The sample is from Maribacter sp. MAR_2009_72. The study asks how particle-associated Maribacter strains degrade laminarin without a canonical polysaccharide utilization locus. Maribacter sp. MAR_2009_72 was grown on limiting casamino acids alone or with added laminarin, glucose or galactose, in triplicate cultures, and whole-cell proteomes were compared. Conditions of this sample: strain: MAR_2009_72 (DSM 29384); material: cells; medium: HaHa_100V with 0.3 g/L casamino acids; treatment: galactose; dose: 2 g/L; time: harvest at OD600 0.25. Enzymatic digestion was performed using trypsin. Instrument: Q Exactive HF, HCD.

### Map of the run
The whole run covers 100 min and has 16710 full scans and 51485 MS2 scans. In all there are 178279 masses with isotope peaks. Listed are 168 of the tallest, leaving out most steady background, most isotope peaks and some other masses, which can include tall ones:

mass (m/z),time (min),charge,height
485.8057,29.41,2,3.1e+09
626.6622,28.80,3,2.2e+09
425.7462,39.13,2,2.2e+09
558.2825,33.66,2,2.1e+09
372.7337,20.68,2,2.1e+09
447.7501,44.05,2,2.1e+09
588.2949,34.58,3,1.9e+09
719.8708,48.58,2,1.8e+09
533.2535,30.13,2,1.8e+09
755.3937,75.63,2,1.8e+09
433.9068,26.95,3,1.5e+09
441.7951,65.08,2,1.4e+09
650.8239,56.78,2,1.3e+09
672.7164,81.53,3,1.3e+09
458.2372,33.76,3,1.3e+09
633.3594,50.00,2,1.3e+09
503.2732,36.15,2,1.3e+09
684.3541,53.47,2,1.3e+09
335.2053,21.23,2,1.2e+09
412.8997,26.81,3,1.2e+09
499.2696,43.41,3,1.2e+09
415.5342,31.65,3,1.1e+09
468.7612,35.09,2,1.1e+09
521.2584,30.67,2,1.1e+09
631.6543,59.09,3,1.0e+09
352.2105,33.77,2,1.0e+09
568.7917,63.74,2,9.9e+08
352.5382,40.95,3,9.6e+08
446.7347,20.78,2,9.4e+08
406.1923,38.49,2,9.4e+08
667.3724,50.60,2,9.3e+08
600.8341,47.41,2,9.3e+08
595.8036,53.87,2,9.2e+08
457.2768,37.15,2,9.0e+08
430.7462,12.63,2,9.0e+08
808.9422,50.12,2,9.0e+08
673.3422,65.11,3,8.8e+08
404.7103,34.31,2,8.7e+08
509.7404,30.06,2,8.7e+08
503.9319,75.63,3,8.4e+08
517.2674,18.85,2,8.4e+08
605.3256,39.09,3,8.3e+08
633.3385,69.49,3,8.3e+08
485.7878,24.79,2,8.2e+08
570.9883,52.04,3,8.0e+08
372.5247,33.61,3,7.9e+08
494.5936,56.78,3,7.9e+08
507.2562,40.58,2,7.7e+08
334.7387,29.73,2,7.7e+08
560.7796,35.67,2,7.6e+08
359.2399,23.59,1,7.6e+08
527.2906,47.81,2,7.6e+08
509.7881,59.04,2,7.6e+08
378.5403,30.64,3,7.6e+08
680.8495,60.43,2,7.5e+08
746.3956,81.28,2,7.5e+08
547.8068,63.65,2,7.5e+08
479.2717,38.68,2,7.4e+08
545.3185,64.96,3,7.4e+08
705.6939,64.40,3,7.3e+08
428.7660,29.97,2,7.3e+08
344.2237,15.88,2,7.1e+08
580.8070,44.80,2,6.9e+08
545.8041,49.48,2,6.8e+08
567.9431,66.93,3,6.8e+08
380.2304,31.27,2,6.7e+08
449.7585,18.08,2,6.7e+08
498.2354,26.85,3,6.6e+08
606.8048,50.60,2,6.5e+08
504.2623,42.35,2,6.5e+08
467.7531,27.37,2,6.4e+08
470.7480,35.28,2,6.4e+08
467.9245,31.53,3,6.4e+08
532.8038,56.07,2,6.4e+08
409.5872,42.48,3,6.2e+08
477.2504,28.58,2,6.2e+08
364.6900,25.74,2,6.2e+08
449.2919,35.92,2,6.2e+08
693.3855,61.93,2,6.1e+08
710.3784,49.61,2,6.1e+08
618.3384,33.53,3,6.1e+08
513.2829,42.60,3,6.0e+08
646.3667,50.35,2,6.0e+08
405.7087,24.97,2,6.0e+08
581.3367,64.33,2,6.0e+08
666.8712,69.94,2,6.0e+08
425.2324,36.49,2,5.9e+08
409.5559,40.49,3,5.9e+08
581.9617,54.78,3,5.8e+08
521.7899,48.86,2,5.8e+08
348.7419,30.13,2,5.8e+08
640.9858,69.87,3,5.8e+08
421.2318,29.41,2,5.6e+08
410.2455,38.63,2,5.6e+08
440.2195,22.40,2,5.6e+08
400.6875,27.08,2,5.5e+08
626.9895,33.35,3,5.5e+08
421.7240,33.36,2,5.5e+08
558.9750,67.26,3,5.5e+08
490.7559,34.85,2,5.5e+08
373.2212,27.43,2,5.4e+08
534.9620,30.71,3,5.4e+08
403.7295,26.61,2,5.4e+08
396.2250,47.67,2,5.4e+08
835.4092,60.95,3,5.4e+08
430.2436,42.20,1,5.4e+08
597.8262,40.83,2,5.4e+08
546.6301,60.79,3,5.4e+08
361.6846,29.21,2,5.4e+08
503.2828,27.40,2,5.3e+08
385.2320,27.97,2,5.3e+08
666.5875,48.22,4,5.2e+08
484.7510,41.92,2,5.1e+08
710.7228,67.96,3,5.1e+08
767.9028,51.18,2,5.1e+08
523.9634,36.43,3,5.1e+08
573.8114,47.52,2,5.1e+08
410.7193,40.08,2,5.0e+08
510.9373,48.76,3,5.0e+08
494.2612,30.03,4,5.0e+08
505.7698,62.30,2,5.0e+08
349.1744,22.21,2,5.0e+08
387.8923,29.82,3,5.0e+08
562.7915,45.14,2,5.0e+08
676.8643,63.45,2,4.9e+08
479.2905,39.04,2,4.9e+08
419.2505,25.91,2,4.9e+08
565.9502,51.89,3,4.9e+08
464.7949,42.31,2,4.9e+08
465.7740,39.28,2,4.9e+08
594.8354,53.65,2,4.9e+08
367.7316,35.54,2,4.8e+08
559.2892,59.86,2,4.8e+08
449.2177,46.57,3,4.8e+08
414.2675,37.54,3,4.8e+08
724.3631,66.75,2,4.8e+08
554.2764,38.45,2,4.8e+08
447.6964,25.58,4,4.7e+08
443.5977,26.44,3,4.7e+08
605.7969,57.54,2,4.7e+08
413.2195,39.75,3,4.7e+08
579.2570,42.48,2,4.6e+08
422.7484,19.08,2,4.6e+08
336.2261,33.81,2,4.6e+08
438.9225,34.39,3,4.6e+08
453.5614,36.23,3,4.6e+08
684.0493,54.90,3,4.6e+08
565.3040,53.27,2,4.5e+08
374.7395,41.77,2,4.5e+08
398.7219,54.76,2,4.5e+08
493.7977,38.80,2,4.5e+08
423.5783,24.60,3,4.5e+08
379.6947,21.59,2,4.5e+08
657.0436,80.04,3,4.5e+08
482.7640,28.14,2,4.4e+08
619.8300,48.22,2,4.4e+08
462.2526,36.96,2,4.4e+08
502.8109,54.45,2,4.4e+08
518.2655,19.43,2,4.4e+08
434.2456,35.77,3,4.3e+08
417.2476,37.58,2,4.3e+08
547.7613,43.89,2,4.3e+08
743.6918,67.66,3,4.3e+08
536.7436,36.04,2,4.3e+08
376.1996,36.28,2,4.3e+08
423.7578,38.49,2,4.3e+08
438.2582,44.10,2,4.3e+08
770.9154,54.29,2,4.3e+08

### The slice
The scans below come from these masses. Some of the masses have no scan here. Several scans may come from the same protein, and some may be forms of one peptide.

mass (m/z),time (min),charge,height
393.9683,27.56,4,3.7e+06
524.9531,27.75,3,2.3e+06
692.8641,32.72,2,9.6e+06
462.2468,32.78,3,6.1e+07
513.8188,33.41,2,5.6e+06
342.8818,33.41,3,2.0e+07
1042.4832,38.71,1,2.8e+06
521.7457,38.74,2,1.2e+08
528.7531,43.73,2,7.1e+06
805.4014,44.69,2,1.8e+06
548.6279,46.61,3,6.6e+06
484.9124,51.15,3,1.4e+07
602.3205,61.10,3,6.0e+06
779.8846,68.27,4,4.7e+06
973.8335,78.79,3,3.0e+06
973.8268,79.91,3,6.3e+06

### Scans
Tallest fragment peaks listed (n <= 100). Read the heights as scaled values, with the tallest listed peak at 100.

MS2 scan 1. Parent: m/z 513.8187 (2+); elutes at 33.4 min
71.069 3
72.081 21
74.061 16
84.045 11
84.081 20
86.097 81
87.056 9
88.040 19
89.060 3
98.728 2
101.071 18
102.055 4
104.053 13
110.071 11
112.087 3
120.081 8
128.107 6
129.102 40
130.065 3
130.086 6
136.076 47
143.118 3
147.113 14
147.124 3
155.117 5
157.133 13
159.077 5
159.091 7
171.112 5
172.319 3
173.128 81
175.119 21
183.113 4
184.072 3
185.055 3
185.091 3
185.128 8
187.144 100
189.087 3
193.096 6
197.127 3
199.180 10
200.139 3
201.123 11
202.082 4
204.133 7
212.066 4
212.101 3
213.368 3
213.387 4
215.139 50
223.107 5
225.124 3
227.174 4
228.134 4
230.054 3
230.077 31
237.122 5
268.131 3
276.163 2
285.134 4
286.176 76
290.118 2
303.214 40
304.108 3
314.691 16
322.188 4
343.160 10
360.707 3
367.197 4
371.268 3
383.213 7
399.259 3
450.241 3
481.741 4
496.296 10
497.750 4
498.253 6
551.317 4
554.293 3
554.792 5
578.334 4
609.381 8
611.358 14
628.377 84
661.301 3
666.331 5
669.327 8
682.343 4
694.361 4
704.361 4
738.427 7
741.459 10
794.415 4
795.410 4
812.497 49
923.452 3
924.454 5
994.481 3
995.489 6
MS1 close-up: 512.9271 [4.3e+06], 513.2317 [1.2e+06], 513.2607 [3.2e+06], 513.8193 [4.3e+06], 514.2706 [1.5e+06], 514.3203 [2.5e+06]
Peaks accounted for: y1 +R at 175.12, y2 +K at 303.21, y5 +PLD at 628.38, y5^2+ at 314.69, y6 +I at 741.46, y7 +A at 812.50, b2 +TI at 215.14, b3 +A at 286.18, b4 +I at 399.26, b2-H2O at 197.13, a1 at 74.06, a2 at 187.14, a4 at 371.27, internal IA-CO at 157.13, internal IA at 185.13, immonium K-NH3 at 84.08, immonium L/I at 86.10, immonium D at 88.04, immonium R-NH3 at 112.09
Interpretation: TIAIPLDKR [99%]

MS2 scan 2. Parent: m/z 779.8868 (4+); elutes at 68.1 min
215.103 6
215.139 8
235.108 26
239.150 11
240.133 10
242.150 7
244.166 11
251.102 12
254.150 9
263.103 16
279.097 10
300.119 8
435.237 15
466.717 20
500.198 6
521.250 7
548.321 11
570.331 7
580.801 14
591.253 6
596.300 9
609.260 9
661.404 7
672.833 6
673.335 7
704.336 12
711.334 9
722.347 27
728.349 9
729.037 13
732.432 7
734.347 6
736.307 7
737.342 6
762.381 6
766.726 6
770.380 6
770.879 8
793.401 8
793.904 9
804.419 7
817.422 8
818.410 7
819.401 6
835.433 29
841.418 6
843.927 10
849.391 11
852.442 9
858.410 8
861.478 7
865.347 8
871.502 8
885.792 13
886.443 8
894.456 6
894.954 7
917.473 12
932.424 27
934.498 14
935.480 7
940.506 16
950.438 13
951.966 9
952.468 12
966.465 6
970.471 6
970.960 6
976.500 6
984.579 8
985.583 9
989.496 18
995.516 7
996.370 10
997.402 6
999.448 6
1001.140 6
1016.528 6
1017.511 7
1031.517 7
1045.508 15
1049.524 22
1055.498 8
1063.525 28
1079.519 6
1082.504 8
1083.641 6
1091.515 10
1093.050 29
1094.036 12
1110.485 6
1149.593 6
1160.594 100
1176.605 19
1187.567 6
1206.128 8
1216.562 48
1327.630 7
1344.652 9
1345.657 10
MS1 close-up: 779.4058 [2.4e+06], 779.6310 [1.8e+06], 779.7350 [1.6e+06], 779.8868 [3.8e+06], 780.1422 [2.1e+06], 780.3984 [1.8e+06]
Peaks accounted for: y5 at 596.30, y6 +D at 711.33, y7 +F at 858.41, y10 +PNF at 1216.56, y11 +K at 1344.65, y11^2+ at 672.83, y13^2+ +IQ at 793.40, y14^2+ +T at 843.93, y15^2+ +T at 894.46, y16^2+ +D at 951.97, b5 at 609.26, b6 +L at 722.35, b7 +L at 835.43, b8 +V at 934.50, b9 +D at 1049.52, b11 +YD at 1327.63, b24^3+ at 966.47, y12-NH3^2+ at 728.35, y18-NH3^2+ at 1082.50, b5-H2O at 591.25, b6-H2O at 704.34, b7-H2O at 817.42, b7-NH3 at 818.41, b8-NH3 at 917.47, b9-H2O at 1031.52, b17-H2O^2+ at 989.50, a2 at 215.14, y11^2+ 13C at 673.34, y13^2+ 13C at 793.90, y15^2+ 13C at 894.95, y16^2+ 13C at 952.47, y11 13C at 1345.66
Interpretation: EIDHNLLVDYDTTIQKPNFFDSYQAK picked at isotope +2 [99%]

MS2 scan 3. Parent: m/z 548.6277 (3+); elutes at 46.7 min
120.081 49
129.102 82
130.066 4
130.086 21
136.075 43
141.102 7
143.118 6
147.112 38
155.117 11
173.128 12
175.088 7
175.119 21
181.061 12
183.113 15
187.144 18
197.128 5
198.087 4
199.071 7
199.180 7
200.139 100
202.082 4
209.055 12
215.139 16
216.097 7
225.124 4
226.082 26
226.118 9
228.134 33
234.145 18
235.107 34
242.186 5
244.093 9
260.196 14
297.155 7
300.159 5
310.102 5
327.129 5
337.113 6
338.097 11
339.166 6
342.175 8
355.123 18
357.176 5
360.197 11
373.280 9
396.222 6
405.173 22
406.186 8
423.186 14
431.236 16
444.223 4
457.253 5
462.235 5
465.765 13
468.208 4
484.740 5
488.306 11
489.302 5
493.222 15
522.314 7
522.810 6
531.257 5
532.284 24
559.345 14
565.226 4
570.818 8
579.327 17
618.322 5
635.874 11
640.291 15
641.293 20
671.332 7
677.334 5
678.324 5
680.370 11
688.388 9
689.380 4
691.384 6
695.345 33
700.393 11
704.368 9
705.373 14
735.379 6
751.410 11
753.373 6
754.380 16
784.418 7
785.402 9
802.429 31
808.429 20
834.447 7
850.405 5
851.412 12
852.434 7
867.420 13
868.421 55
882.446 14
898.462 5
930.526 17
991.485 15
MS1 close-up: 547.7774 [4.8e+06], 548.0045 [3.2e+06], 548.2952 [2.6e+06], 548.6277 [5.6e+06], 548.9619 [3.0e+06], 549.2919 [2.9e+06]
Peaks accounted for: y1 +K at 147.11, y2 +I at 260.20, y3 +L at 373.28, y3^2+ at 187.14, y4 +D at 488.31, y5 +A at 559.35, y6 +E at 688.39, y7 +N at 802.43, y8 +K at 930.53, y8^2+ at 465.77, y10^2+ +NI at 579.33, y11^2+ +L at 635.87, y12^2+ +E at 700.39, b2 +EN at 244.09, y1-H2O at 129.10, y1-NH3 at 130.09, y2-H2O at 242.19, y7-H2O at 784.42, y7-NH3 at 785.40, y8-NH3^2+ at 457.25, y10-NH3^2+ at 570.82, y12-H2O^2+ at 691.38, b2-H2O at 226.08, b3-H2O at 355.12, b4-H2O at 468.21, a2 at 216.10, internal NEL-H2O at 339.17, internal NEL at 357.18
Interpretation: ENELNIKNEADLIK picked at isotope +1 [99%]

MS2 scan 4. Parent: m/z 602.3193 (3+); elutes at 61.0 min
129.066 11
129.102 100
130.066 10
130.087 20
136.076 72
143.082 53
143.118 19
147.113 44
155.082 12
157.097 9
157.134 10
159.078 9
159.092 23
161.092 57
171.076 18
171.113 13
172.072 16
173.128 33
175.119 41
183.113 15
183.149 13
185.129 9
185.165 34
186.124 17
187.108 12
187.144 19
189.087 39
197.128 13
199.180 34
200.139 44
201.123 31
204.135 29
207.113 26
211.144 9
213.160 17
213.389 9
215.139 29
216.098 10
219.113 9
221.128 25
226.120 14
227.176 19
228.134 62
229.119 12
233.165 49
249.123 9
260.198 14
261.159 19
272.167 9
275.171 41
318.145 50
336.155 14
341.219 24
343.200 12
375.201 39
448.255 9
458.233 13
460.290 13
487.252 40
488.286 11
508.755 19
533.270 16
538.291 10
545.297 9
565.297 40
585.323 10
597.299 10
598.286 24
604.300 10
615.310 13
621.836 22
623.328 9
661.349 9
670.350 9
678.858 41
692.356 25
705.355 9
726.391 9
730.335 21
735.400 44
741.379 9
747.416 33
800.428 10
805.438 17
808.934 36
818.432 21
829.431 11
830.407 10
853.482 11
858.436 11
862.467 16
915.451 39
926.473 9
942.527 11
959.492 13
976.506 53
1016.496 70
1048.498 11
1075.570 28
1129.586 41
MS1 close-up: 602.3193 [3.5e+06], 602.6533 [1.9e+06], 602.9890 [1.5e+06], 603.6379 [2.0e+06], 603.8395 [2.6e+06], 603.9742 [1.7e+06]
Peaks accounted for: y1 +K at 147.11, y2 +G at 204.14, y3 +A at 275.17, y5 +PD at 487.25, y6 +Q at 615.31, y7 +D at 730.34, y8 +K at 858.44, y9 +G at 915.45, y9^2+ at 458.23, y10 +T at 1016.50, y10^2+ at 508.76, y11 +L at 1129.59, y11^2+ at 565.30, y12^2+ +I at 621.84, y13^2+ +N at 678.86, y14^2+ +L at 735.40, y15^2+ +F at 808.93, b2 +ST at 189.09, b3 +F at 336.16, y1-H2O at 129.10, y1-NH3 at 130.09, y2-H2O at 186.12, y2-NH3 at 187.11, y6-H2O at 597.30, y6-NH3 at 598.29, y13-NH3^2+ at 670.35, y14-H2O^2+ at 726.39, y15-NH3^2+ at 800.43, b2-H2O at 171.08, b3-H2O at 318.15, a2 at 161.09, internal LNI at 341.22, internal FLN at 375.20, internal FLNI at 488.29
Interpretation: STFLNILTGKDQPDAGK [99%]

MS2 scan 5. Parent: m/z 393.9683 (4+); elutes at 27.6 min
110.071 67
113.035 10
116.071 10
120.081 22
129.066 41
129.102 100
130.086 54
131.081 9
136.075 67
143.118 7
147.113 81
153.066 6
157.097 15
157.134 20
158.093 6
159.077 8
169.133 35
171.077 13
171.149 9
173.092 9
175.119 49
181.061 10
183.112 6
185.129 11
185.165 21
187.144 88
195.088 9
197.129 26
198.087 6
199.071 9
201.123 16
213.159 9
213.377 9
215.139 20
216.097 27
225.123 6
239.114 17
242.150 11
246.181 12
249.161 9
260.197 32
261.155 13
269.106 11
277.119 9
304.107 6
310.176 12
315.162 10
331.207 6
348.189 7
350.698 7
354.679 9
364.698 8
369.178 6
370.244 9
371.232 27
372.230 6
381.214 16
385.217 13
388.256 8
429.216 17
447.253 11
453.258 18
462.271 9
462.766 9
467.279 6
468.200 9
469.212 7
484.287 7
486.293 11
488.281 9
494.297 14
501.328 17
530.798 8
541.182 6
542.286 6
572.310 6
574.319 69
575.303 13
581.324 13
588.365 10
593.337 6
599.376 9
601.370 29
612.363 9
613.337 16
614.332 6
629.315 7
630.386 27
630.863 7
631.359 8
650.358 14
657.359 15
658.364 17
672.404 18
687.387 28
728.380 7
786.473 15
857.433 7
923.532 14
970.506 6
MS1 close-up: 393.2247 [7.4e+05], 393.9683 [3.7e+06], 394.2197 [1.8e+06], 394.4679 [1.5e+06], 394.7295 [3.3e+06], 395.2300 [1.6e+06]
Peaks accounted for: y1 +K at 147.11, y2 +L at 260.20, y3 +Q at 388.26, y5 +EL at 630.39, y7 +GV at 786.47, y8 +H at 923.53, y8^2+ at 462.27, y9^2+ +H at 530.80, y10^2+ +T at 581.32, y11^2+ +V at 630.86, y12^3+ +P at 453.26, b2 +TN at 216.10, b9^3+ at 315.16, y1-H2O at 129.10, y1-NH3 at 130.09, y3-H2O at 370.24, y3-NH3 at 371.23, b2-H2O at 198.09, b2-NH3 at 199.07, internal PVTHHG at 629.32, immonium H at 110.07, y11^2+ 13C at 631.36
Interpretation: TNPVTHHGVELQLK [99%]

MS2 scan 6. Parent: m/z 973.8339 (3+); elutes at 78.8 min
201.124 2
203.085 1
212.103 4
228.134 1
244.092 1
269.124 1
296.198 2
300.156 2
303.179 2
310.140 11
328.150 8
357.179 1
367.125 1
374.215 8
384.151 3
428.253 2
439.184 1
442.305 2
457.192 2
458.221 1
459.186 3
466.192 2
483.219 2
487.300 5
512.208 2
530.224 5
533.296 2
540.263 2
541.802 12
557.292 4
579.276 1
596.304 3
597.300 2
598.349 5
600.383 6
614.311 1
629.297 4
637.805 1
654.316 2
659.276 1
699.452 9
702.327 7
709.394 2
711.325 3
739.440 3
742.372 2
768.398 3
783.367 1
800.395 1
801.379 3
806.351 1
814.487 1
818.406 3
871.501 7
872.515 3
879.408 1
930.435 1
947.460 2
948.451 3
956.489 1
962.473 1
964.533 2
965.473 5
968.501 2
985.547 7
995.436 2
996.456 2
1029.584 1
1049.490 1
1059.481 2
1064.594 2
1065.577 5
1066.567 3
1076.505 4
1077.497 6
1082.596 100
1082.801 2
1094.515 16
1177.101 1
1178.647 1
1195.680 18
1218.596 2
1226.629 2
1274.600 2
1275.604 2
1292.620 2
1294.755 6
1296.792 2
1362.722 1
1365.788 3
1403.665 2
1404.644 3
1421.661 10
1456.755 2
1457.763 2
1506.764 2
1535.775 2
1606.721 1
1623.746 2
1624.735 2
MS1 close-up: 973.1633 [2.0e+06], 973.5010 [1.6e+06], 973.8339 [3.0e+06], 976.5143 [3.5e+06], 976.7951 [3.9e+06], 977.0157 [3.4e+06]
Peaks accounted for: y2 +QR at 303.18, y3 +A at 374.22, y4 +I at 487.30, y5 +L at 600.38, y6 +V at 699.45, y7 +D at 814.49, y8 +G at 871.50, y9 +N at 985.55, y10 +P at 1082.60, y10^2+ at 541.80, y11 +L at 1195.68, y11^2+ at 598.35, y12 +V at 1294.76, y13 +A at 1365.79, b2 +VT at 201.12, b4 +LN at 428.25, b5 +E at 557.29, b6 +G at 614.31, b8 +GF at 818.41, b9 +F at 965.47, b10 +E at 1094.52, b12 +PT at 1292.62, b13 +E at 1421.66, b15 +MA at 1623.75, y10-H2O at 1064.59, y10-NH3 at 1065.58, y11-NH3 at 1178.65, b3-H2O at 296.20, b5-NH3 at 540.26, b6-H2O at 596.30, b7-NH3 at 654.32, b8-H2O at 800.40, b8-NH3 at 801.38, b9-H2O at 947.46, b9-NH3 at 948.45, b10-H2O at 1076.51, b10-NH3 at 1077.50, b12-H2O at 1274.60, b12-NH3 at 1275.60, b13-H2O at 1403.67, b13-NH3 at 1404.64, b15-NH3 at 1606.72, internal MA at 203.09, internal PN at 212.10, internal LN at 228.13, internal NE at 244.09, internal PNG at 269.12, internal EPT-H2O at 310.14, internal EPT at 328.15, internal LNE at 357.18, internal PNGD at 384.15, internal EPTE at 457.19, internal PNGDV at 483.22, internal PTEMAV at 629.30, b15 13C at 1624.74
Interpretation: VTLNEGGFFEPTEMAVLPNGDVLIAQR picked at isotope +2 [99%]

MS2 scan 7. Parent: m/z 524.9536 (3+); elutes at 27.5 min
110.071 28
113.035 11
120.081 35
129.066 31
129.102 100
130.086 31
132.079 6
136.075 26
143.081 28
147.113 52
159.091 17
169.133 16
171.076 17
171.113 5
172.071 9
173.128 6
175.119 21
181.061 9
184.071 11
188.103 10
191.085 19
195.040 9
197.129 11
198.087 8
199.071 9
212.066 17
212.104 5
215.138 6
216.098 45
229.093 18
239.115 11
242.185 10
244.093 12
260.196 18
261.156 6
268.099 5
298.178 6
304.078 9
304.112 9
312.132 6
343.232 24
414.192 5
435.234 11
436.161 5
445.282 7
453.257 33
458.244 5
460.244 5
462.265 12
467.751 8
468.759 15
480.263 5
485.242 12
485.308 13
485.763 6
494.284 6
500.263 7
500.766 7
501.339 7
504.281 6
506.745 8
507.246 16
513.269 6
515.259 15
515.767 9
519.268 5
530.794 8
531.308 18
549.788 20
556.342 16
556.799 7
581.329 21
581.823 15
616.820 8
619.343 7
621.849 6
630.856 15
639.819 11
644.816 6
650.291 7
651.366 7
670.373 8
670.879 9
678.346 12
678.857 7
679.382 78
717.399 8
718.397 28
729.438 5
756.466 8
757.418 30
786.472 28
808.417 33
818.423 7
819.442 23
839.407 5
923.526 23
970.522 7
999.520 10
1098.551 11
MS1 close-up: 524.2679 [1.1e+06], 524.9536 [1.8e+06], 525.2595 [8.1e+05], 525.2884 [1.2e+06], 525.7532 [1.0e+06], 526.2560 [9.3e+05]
Same neutral mass as scan 5, at another charge and at about the same time. The peaks in common include that scan's y1, y2, y7, y8, y8^2+, y9^2+, y10^2+ and y11^2+.
Peaks accounted for: y1 +K at 147.11, y2 +L at 260.20, y4 +LQ at 501.34, y7 +GVE at 786.47, y8 +H at 923.53, y8^2+ at 462.27, y9^2+ +H at 530.79, y10^2+ +T at 581.33, y11^2+ +V at 630.86, y12^2+ +P at 679.38, b2 +TN at 216.10, b5 +PVT at 513.27, y1-H2O at 129.10, y1-NH3 at 130.09, y2-H2O at 242.19, y8-H2O^2+ at 453.26, y11-H2O^2+ at 621.85, y12-H2O^2+ at 670.37, b2-H2O at 198.09, b2-NH3 at 199.07, b8-NH3^2+ at 414.19, a2 at 188.10, internal PVT at 298.18, internal PVTH at 435.23, immonium H at 110.07, y12-H2O^2+ 13C at 670.88
Interpretation: TNPVTHHGVELQLK [99%]

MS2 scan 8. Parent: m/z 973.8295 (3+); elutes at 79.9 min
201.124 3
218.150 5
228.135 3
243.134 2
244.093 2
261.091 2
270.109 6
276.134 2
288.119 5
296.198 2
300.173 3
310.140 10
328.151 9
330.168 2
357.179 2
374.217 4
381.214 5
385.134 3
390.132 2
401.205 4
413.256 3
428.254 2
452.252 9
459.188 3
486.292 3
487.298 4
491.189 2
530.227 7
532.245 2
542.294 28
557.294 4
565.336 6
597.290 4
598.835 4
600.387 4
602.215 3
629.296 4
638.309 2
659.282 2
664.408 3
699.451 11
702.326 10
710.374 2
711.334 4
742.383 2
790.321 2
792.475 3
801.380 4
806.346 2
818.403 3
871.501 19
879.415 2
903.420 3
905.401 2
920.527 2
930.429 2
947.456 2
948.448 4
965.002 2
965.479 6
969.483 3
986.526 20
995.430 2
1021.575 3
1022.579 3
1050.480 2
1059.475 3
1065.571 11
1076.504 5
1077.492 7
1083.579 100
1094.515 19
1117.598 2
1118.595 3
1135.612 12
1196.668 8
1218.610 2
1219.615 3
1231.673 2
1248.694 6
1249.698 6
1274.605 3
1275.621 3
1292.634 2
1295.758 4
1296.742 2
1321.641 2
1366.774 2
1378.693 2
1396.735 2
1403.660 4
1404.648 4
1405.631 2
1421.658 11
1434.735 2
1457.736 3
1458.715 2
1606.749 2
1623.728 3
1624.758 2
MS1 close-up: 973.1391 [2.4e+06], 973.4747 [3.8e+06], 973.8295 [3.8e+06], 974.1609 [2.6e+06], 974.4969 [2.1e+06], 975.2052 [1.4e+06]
Peaks accounted for: y3 +AQR at 374.22, y4 +I at 487.30, y5 +L at 600.39, y6 +V at 699.45, y8 +GD at 871.50, y9 +N[Deamidated] at 986.53, y10 +P at 1083.58, y10^2+ at 542.29, y11 +L at 1196.67, y11^2+ at 598.84, y13 +AV at 1366.77, b2 +VT at 201.12, b4 +LN at 428.25, b5 +E at 557.29, b8 +GGF at 818.40, b9 +F at 965.48, b10 +E at 1094.52, b12 +PT at 1292.63, b13 +E at 1421.66, b15 +MA at 1623.73, y10-H2O at 1065.57, b3-H2O at 296.20, b6-NH3 at 597.29, b8-NH3 at 801.38, b9-H2O at 947.46, b9-NH3 at 948.45, b10-H2O at 1076.50, b10-NH3 at 1077.49, b12-H2O at 1274.61, b13-H2O at 1403.66, b13-NH3 at 1404.65, internal LN at 228.14, internal NE at 244.09, internal EM at 261.09, internal PN[Deamidated]G at 270.11, internal EPT-H2O at 310.14, internal EPT at 328.15, internal LNE at 357.18, internal PN[Deamidated]GD at 385.13, internal PTEM at 459.19, internal PTEMA at 530.23, internal PTEMAV at 629.30
Interpretation: VTLNEGGFFEPTEMAVLPN[Deamidated]GDVLIAQR picked at isotope +1 [90%]

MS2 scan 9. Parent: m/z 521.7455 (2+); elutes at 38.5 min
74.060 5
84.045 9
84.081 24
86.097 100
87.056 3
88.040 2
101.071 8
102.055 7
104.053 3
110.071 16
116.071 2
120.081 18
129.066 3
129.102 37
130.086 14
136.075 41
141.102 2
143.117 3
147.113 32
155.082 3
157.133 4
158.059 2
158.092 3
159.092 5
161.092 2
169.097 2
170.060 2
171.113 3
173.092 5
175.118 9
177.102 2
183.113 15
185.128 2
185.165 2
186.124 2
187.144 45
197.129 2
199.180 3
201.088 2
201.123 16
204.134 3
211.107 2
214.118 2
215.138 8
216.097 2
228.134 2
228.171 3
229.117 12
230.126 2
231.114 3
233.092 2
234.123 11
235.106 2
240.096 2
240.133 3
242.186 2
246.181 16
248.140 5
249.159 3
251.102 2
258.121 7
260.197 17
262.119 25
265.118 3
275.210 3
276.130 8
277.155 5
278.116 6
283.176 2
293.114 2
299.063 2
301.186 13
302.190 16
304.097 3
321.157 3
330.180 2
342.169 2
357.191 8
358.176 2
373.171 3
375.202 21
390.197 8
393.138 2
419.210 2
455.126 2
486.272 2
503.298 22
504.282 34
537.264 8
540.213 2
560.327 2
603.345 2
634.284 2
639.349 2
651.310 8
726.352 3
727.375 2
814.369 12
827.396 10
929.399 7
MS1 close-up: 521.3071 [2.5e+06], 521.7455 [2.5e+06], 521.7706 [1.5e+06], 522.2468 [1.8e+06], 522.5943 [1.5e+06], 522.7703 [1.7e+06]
Peaks accounted for: y1 +K at 147.11, y3 +NE at 390.20, y4 +F at 537.26, y5 +N at 651.31, y6 +Y at 814.37, y7 +D at 929.40, b2 +LD at 229.12, y1-H2O at 129.10, y1-NH3 at 130.09, y3-NH3 at 373.17, y5-NH3 at 634.28, b2-H2O at 211.11, a2 at 201.12, internal DYN at 393.14, immonium E-H2O at 84.05, immonium K-NH3 at 84.08, immonium L/I at 86.10, immonium N at 87.06, immonium D at 88.04, immonium E at 102.06, immonium F at 120.08, immonium Y at 136.08
Interpretation: LDYNFNEK [99%]

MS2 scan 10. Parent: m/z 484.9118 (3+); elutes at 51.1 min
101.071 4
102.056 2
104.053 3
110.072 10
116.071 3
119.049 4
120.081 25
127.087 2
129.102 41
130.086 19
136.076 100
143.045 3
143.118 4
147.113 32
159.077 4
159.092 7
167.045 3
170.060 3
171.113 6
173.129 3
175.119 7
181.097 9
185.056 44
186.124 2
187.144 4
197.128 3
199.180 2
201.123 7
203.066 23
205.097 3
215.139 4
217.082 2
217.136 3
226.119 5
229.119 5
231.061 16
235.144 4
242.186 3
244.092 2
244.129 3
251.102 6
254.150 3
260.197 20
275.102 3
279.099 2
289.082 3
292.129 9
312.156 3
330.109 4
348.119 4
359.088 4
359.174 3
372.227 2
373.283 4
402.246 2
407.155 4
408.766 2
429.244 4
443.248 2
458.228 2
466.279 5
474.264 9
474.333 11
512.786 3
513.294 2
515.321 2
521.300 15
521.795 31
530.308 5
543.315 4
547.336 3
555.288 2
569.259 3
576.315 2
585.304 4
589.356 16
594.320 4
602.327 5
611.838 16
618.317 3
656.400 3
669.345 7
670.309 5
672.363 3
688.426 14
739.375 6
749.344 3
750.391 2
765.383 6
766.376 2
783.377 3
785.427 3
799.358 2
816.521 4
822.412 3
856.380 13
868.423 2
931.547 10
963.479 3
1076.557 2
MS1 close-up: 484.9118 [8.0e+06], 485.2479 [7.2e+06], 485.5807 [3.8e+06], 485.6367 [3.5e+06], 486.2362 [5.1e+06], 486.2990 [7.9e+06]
Peaks accounted for: y1 +K at 147.11, y2 +L at 260.20, y3 +I at 373.28, y3^2+ at 187.14, y4 +T at 474.33, y5 +D at 589.36, y6 +V at 688.43, y7 +K at 816.52, y7^2+ at 408.77, y8 +D at 931.55, y8^2+ at 466.28, y9^2+ +Q at 530.31, y10^2+ +Y at 611.84, y11^2+ +D at 669.35, b2 +DD at 231.06, y1-H2O at 129.10, y1-NH3 at 130.09, y2-H2O at 242.19, y9-H2O^2+ at 521.30, y9-NH3^2+ at 521.80, a2 at 203.07, internal TI-H2O at 197.13, internal TI at 215.14, internal DT at 217.08, internal QD at 244.09, internal DK at 244.13, internal DY-CO at 251.10, internal DY at 279.10, internal YQ at 292.13, internal DYQ at 407.16, internal DTIL at 443.25, internal DKVD at 458.23, immonium Q at 101.07, immonium Y at 136.08
Interpretation: DDYQDKVDTILK [99%]

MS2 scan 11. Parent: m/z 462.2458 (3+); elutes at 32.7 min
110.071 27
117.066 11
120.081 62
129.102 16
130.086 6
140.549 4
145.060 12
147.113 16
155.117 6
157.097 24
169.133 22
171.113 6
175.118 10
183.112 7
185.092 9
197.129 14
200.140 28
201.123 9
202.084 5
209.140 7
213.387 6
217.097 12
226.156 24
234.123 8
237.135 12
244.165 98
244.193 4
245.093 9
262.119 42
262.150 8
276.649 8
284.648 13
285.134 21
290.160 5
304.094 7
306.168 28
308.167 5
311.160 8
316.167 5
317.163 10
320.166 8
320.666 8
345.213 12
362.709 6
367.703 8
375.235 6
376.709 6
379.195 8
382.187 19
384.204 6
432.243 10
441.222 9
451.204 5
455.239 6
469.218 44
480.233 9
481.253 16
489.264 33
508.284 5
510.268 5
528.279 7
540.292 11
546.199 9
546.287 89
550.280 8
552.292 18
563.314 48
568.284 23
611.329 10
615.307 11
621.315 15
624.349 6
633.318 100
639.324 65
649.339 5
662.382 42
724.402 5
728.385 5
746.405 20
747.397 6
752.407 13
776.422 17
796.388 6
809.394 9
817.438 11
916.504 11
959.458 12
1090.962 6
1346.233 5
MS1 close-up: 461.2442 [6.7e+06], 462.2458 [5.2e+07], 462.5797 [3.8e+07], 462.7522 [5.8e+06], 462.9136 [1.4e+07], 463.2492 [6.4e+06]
Peaks accounted for: y1 +K at 147.11, y2 +P at 244.17, y3 +T at 345.21, y4 +S at 432.24, y5 +G at 489.26, y6 +G at 546.29, y7 +S at 633.32, y7^2+ at 317.16, y8 +L at 746.41, y9 +A at 817.44, y10 +V at 916.50, y13^2+ +PFH at 649.34, b2 +SP at 185.09, b4 +FH at 469.22, b5 +V at 568.28, b5^2+ at 284.65, b6 +A at 639.32, b6^2+ at 320.17, b7 +L at 752.41, b7^2+ at 376.71, y1-H2O at 129.10, y1-NH3 at 130.09, y2-H2O at 226.16, y6-H2O at 528.28, y7-H2O at 615.31, y8-H2O at 728.39, b4-H2O at 451.20, b5-H2O at 550.28, b6-H2O at 621.32, b6-H2O^2+ at 311.16, b7-H2O^2+ at 367.70, a2 at 157.10, a4 at 441.22, a5 at 540.29, a6 at 611.33, internal SG-CO at 117.07, internal SG at 145.06, internal VA at 171.11, internal LS-H2O at 183.11, internal LS at 201.12, internal HV-CO at 209.14, internal HV at 237.14, internal FH at 285.13, internal PFH at 382.19, internal FHV at 384.20, internal FHVA at 455.24, internal PFHV at 481.25, internal PFHVA at 552.29, immonium H at 110.07, immonium F at 120.08
Interpretation: SPFHVALSGGSTPK [99%]

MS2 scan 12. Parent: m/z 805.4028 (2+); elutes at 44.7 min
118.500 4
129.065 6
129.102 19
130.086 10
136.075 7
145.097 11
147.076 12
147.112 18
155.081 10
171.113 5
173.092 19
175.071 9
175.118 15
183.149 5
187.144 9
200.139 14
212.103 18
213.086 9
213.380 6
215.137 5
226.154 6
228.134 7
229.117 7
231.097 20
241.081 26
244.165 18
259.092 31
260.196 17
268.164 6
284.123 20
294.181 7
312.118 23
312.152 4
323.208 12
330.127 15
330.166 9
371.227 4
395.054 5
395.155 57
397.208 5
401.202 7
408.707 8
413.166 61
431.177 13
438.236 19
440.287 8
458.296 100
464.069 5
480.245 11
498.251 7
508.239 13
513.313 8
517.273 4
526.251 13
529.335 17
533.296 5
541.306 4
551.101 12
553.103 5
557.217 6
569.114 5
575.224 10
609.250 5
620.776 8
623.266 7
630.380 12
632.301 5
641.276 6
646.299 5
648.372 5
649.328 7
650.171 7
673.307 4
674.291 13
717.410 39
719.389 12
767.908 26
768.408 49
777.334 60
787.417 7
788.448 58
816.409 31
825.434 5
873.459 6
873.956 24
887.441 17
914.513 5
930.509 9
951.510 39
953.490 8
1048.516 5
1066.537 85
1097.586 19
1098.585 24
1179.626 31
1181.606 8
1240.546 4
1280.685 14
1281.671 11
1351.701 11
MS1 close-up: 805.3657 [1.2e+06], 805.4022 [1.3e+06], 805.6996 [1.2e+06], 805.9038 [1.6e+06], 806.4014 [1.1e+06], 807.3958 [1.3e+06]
Peaks accounted for: y1 +K at 147.11, y2 +I at 260.20, y4 +PT at 458.30, y5 +A at 529.34, y6 +T at 630.38, y7 +S at 717.41, y8 +A at 788.45, y9 +Y at 951.51, y10 +D at 1066.54, y11 +I at 1179.63, y13 +AT at 1351.70, b2 +EE at 259.09, b3 +A at 330.13, b4 +T at 431.18, y1-H2O at 129.10, y1-NH3 at 130.09, y4-H2O at 440.29, y10-H2O at 1048.52, b2-H2O at 241.08, b3-H2O at 312.12, b4-H2O at 413.17, b5-H2O at 526.25, b6-H2O at 641.28, a2 at 231.10, internal AT-CO at 145.10, internal AT-H2O at 155.08, internal AT at 173.09, internal TI-CO at 187.14, internal TI at 215.14, internal ID at 229.12, internal TID-H2O at 312.15, internal TID at 330.17, internal ATID at 401.20, immonium Y at 136.08
Interpretation: EEATIDYASTAPTIK [99%]

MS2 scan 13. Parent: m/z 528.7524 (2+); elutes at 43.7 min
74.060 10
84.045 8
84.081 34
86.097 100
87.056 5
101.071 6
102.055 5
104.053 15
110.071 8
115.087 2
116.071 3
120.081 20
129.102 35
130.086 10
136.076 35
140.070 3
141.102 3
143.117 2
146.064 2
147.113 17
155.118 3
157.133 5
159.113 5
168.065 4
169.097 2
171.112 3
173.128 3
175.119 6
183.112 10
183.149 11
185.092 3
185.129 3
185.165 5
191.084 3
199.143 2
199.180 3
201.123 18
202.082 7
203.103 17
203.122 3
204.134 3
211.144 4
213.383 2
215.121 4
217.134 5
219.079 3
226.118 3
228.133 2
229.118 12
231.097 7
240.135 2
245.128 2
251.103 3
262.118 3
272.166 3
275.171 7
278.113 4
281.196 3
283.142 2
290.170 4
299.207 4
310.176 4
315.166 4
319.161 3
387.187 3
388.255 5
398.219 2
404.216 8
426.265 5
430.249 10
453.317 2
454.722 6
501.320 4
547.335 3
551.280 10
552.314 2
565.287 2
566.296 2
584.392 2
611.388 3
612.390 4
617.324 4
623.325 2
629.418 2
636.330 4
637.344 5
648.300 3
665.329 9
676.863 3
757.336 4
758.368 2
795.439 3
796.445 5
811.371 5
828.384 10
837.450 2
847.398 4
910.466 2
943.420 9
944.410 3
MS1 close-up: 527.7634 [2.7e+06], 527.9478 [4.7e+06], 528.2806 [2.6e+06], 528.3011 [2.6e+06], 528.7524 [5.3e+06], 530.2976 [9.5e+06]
Against scan 9, this peptide measures about 14.01 Da heavier. Shared peaks include scan 9's b2 and y1. Shifted by that mass: scan 9's y3 to 404.22, y4 to 551.28, y5 to 665.33, y6 to 828.38, y7 to 943.42.
Peaks accounted for: y1 +K at 147.11, y2 +E[Methyl] at 290.17, y3 +N at 404.22, y4 +F at 551.28, y5 +N at 665.33, y6 +Y at 828.38, y7 +D at 943.42, b2 +LD at 229.12, y1-H2O at 129.10, y1-NH3 at 130.09, y2-H2O at 272.17, y3-NH3 at 387.19, y5-NH3 at 648.30, y6-NH3 at 811.37, a2 at 201.12, immonium K-NH3 at 84.08, immonium L/I at 86.10, immonium N at 87.06, immonium F at 120.08, immonium Y at 136.08
Interpretation: LDYNFNE[Methyl]K [90%]

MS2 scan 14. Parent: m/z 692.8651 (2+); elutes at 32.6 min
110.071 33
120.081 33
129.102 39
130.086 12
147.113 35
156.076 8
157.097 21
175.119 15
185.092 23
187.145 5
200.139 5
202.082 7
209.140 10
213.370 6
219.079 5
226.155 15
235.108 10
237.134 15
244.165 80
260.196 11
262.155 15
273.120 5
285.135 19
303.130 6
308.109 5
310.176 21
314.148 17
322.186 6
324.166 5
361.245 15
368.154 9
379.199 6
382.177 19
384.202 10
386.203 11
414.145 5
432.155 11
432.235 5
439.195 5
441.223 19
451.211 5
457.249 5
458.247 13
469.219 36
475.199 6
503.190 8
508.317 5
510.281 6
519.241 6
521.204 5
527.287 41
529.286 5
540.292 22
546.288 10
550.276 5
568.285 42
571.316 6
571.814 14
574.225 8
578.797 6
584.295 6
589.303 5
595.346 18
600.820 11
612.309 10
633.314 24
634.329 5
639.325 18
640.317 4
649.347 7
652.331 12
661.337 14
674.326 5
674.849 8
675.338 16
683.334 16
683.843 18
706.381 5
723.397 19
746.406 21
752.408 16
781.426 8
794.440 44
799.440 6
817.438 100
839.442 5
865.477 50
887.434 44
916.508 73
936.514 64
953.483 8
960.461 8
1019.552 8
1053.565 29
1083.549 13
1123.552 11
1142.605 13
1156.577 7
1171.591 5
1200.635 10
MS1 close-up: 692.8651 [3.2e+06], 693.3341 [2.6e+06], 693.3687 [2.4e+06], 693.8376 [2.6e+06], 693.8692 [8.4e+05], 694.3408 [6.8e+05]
Same neutral mass as scan 11, in a different charge state and at about the same time. Recurring here: that scan's y1, y2, y6, y7, y8, y9, y10 and y13^2+.
Peaks accounted for: y1 +K at 147.11, y2 +P at 244.17, y6 at 546.29, y7 +S at 633.31, y8 +L at 746.41, y9 +A at 817.44, y10 +V at 916.51, y11 +H at 1053.57, y11^2+ at 527.29, y12 +F at 1200.64, y12^2+ at 600.82, y13^2+ +P at 649.35, b2 +SP at 185.09, b4 +FH at 469.22, b5 +V at 568.29, b6 +A at 639.33, b7 +L at 752.41, b8 +S at 839.44, b10 +GG at 953.48, y1-H2O at 129.10, y1-NH3 at 130.09, y2-H2O at 226.16, b3-H2O at 314.15, b4-H2O at 451.21, b5-H2O at 550.28, b12-H2O at 1123.55, a2 at 157.10, a4 at 441.22, a5 at 540.29, internal SGG at 202.08, internal HV-CO at 209.14, internal HV at 237.13, internal FH at 285.14, internal GGST at 303.13, internal FHV at 384.20, immonium H at 110.07, immonium F at 120.08
Interpretation: SPFHVALSGGSTPK [99%]

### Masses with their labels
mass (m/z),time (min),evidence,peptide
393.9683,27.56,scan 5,TNPVTHHGVELQLK
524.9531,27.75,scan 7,TNPVTHHGVELQLK
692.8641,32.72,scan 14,SPFHVALSGGSTPK
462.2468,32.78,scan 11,SPFHVALSGGSTPK
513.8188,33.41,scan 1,TIAIPLDKR
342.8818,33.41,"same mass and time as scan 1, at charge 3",TIAIPLDKR
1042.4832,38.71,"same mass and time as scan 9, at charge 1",LDYNFNEK
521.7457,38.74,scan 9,LDYNFNEK
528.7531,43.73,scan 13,LDYNFNE[Methyl]K
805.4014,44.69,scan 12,EEATIDYASTAPTIK
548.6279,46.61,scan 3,ENELNIKNEADLIK picked at isotope +1
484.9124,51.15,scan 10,DDYQDKVDTILK
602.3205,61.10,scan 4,STFLNILTGKDQPDAGK
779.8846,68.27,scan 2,EIDHNLLVDYDTTIQKPNFFDSYQAK picked at isotope +2
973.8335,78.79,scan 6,VTLNEGGFFEPTEMAVLPNGDVLIAQR picked at isotope +2
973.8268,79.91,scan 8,VTLNEGGFFEPTEMAVLPN[Deamidated]GDVLIAQR picked at isotope +1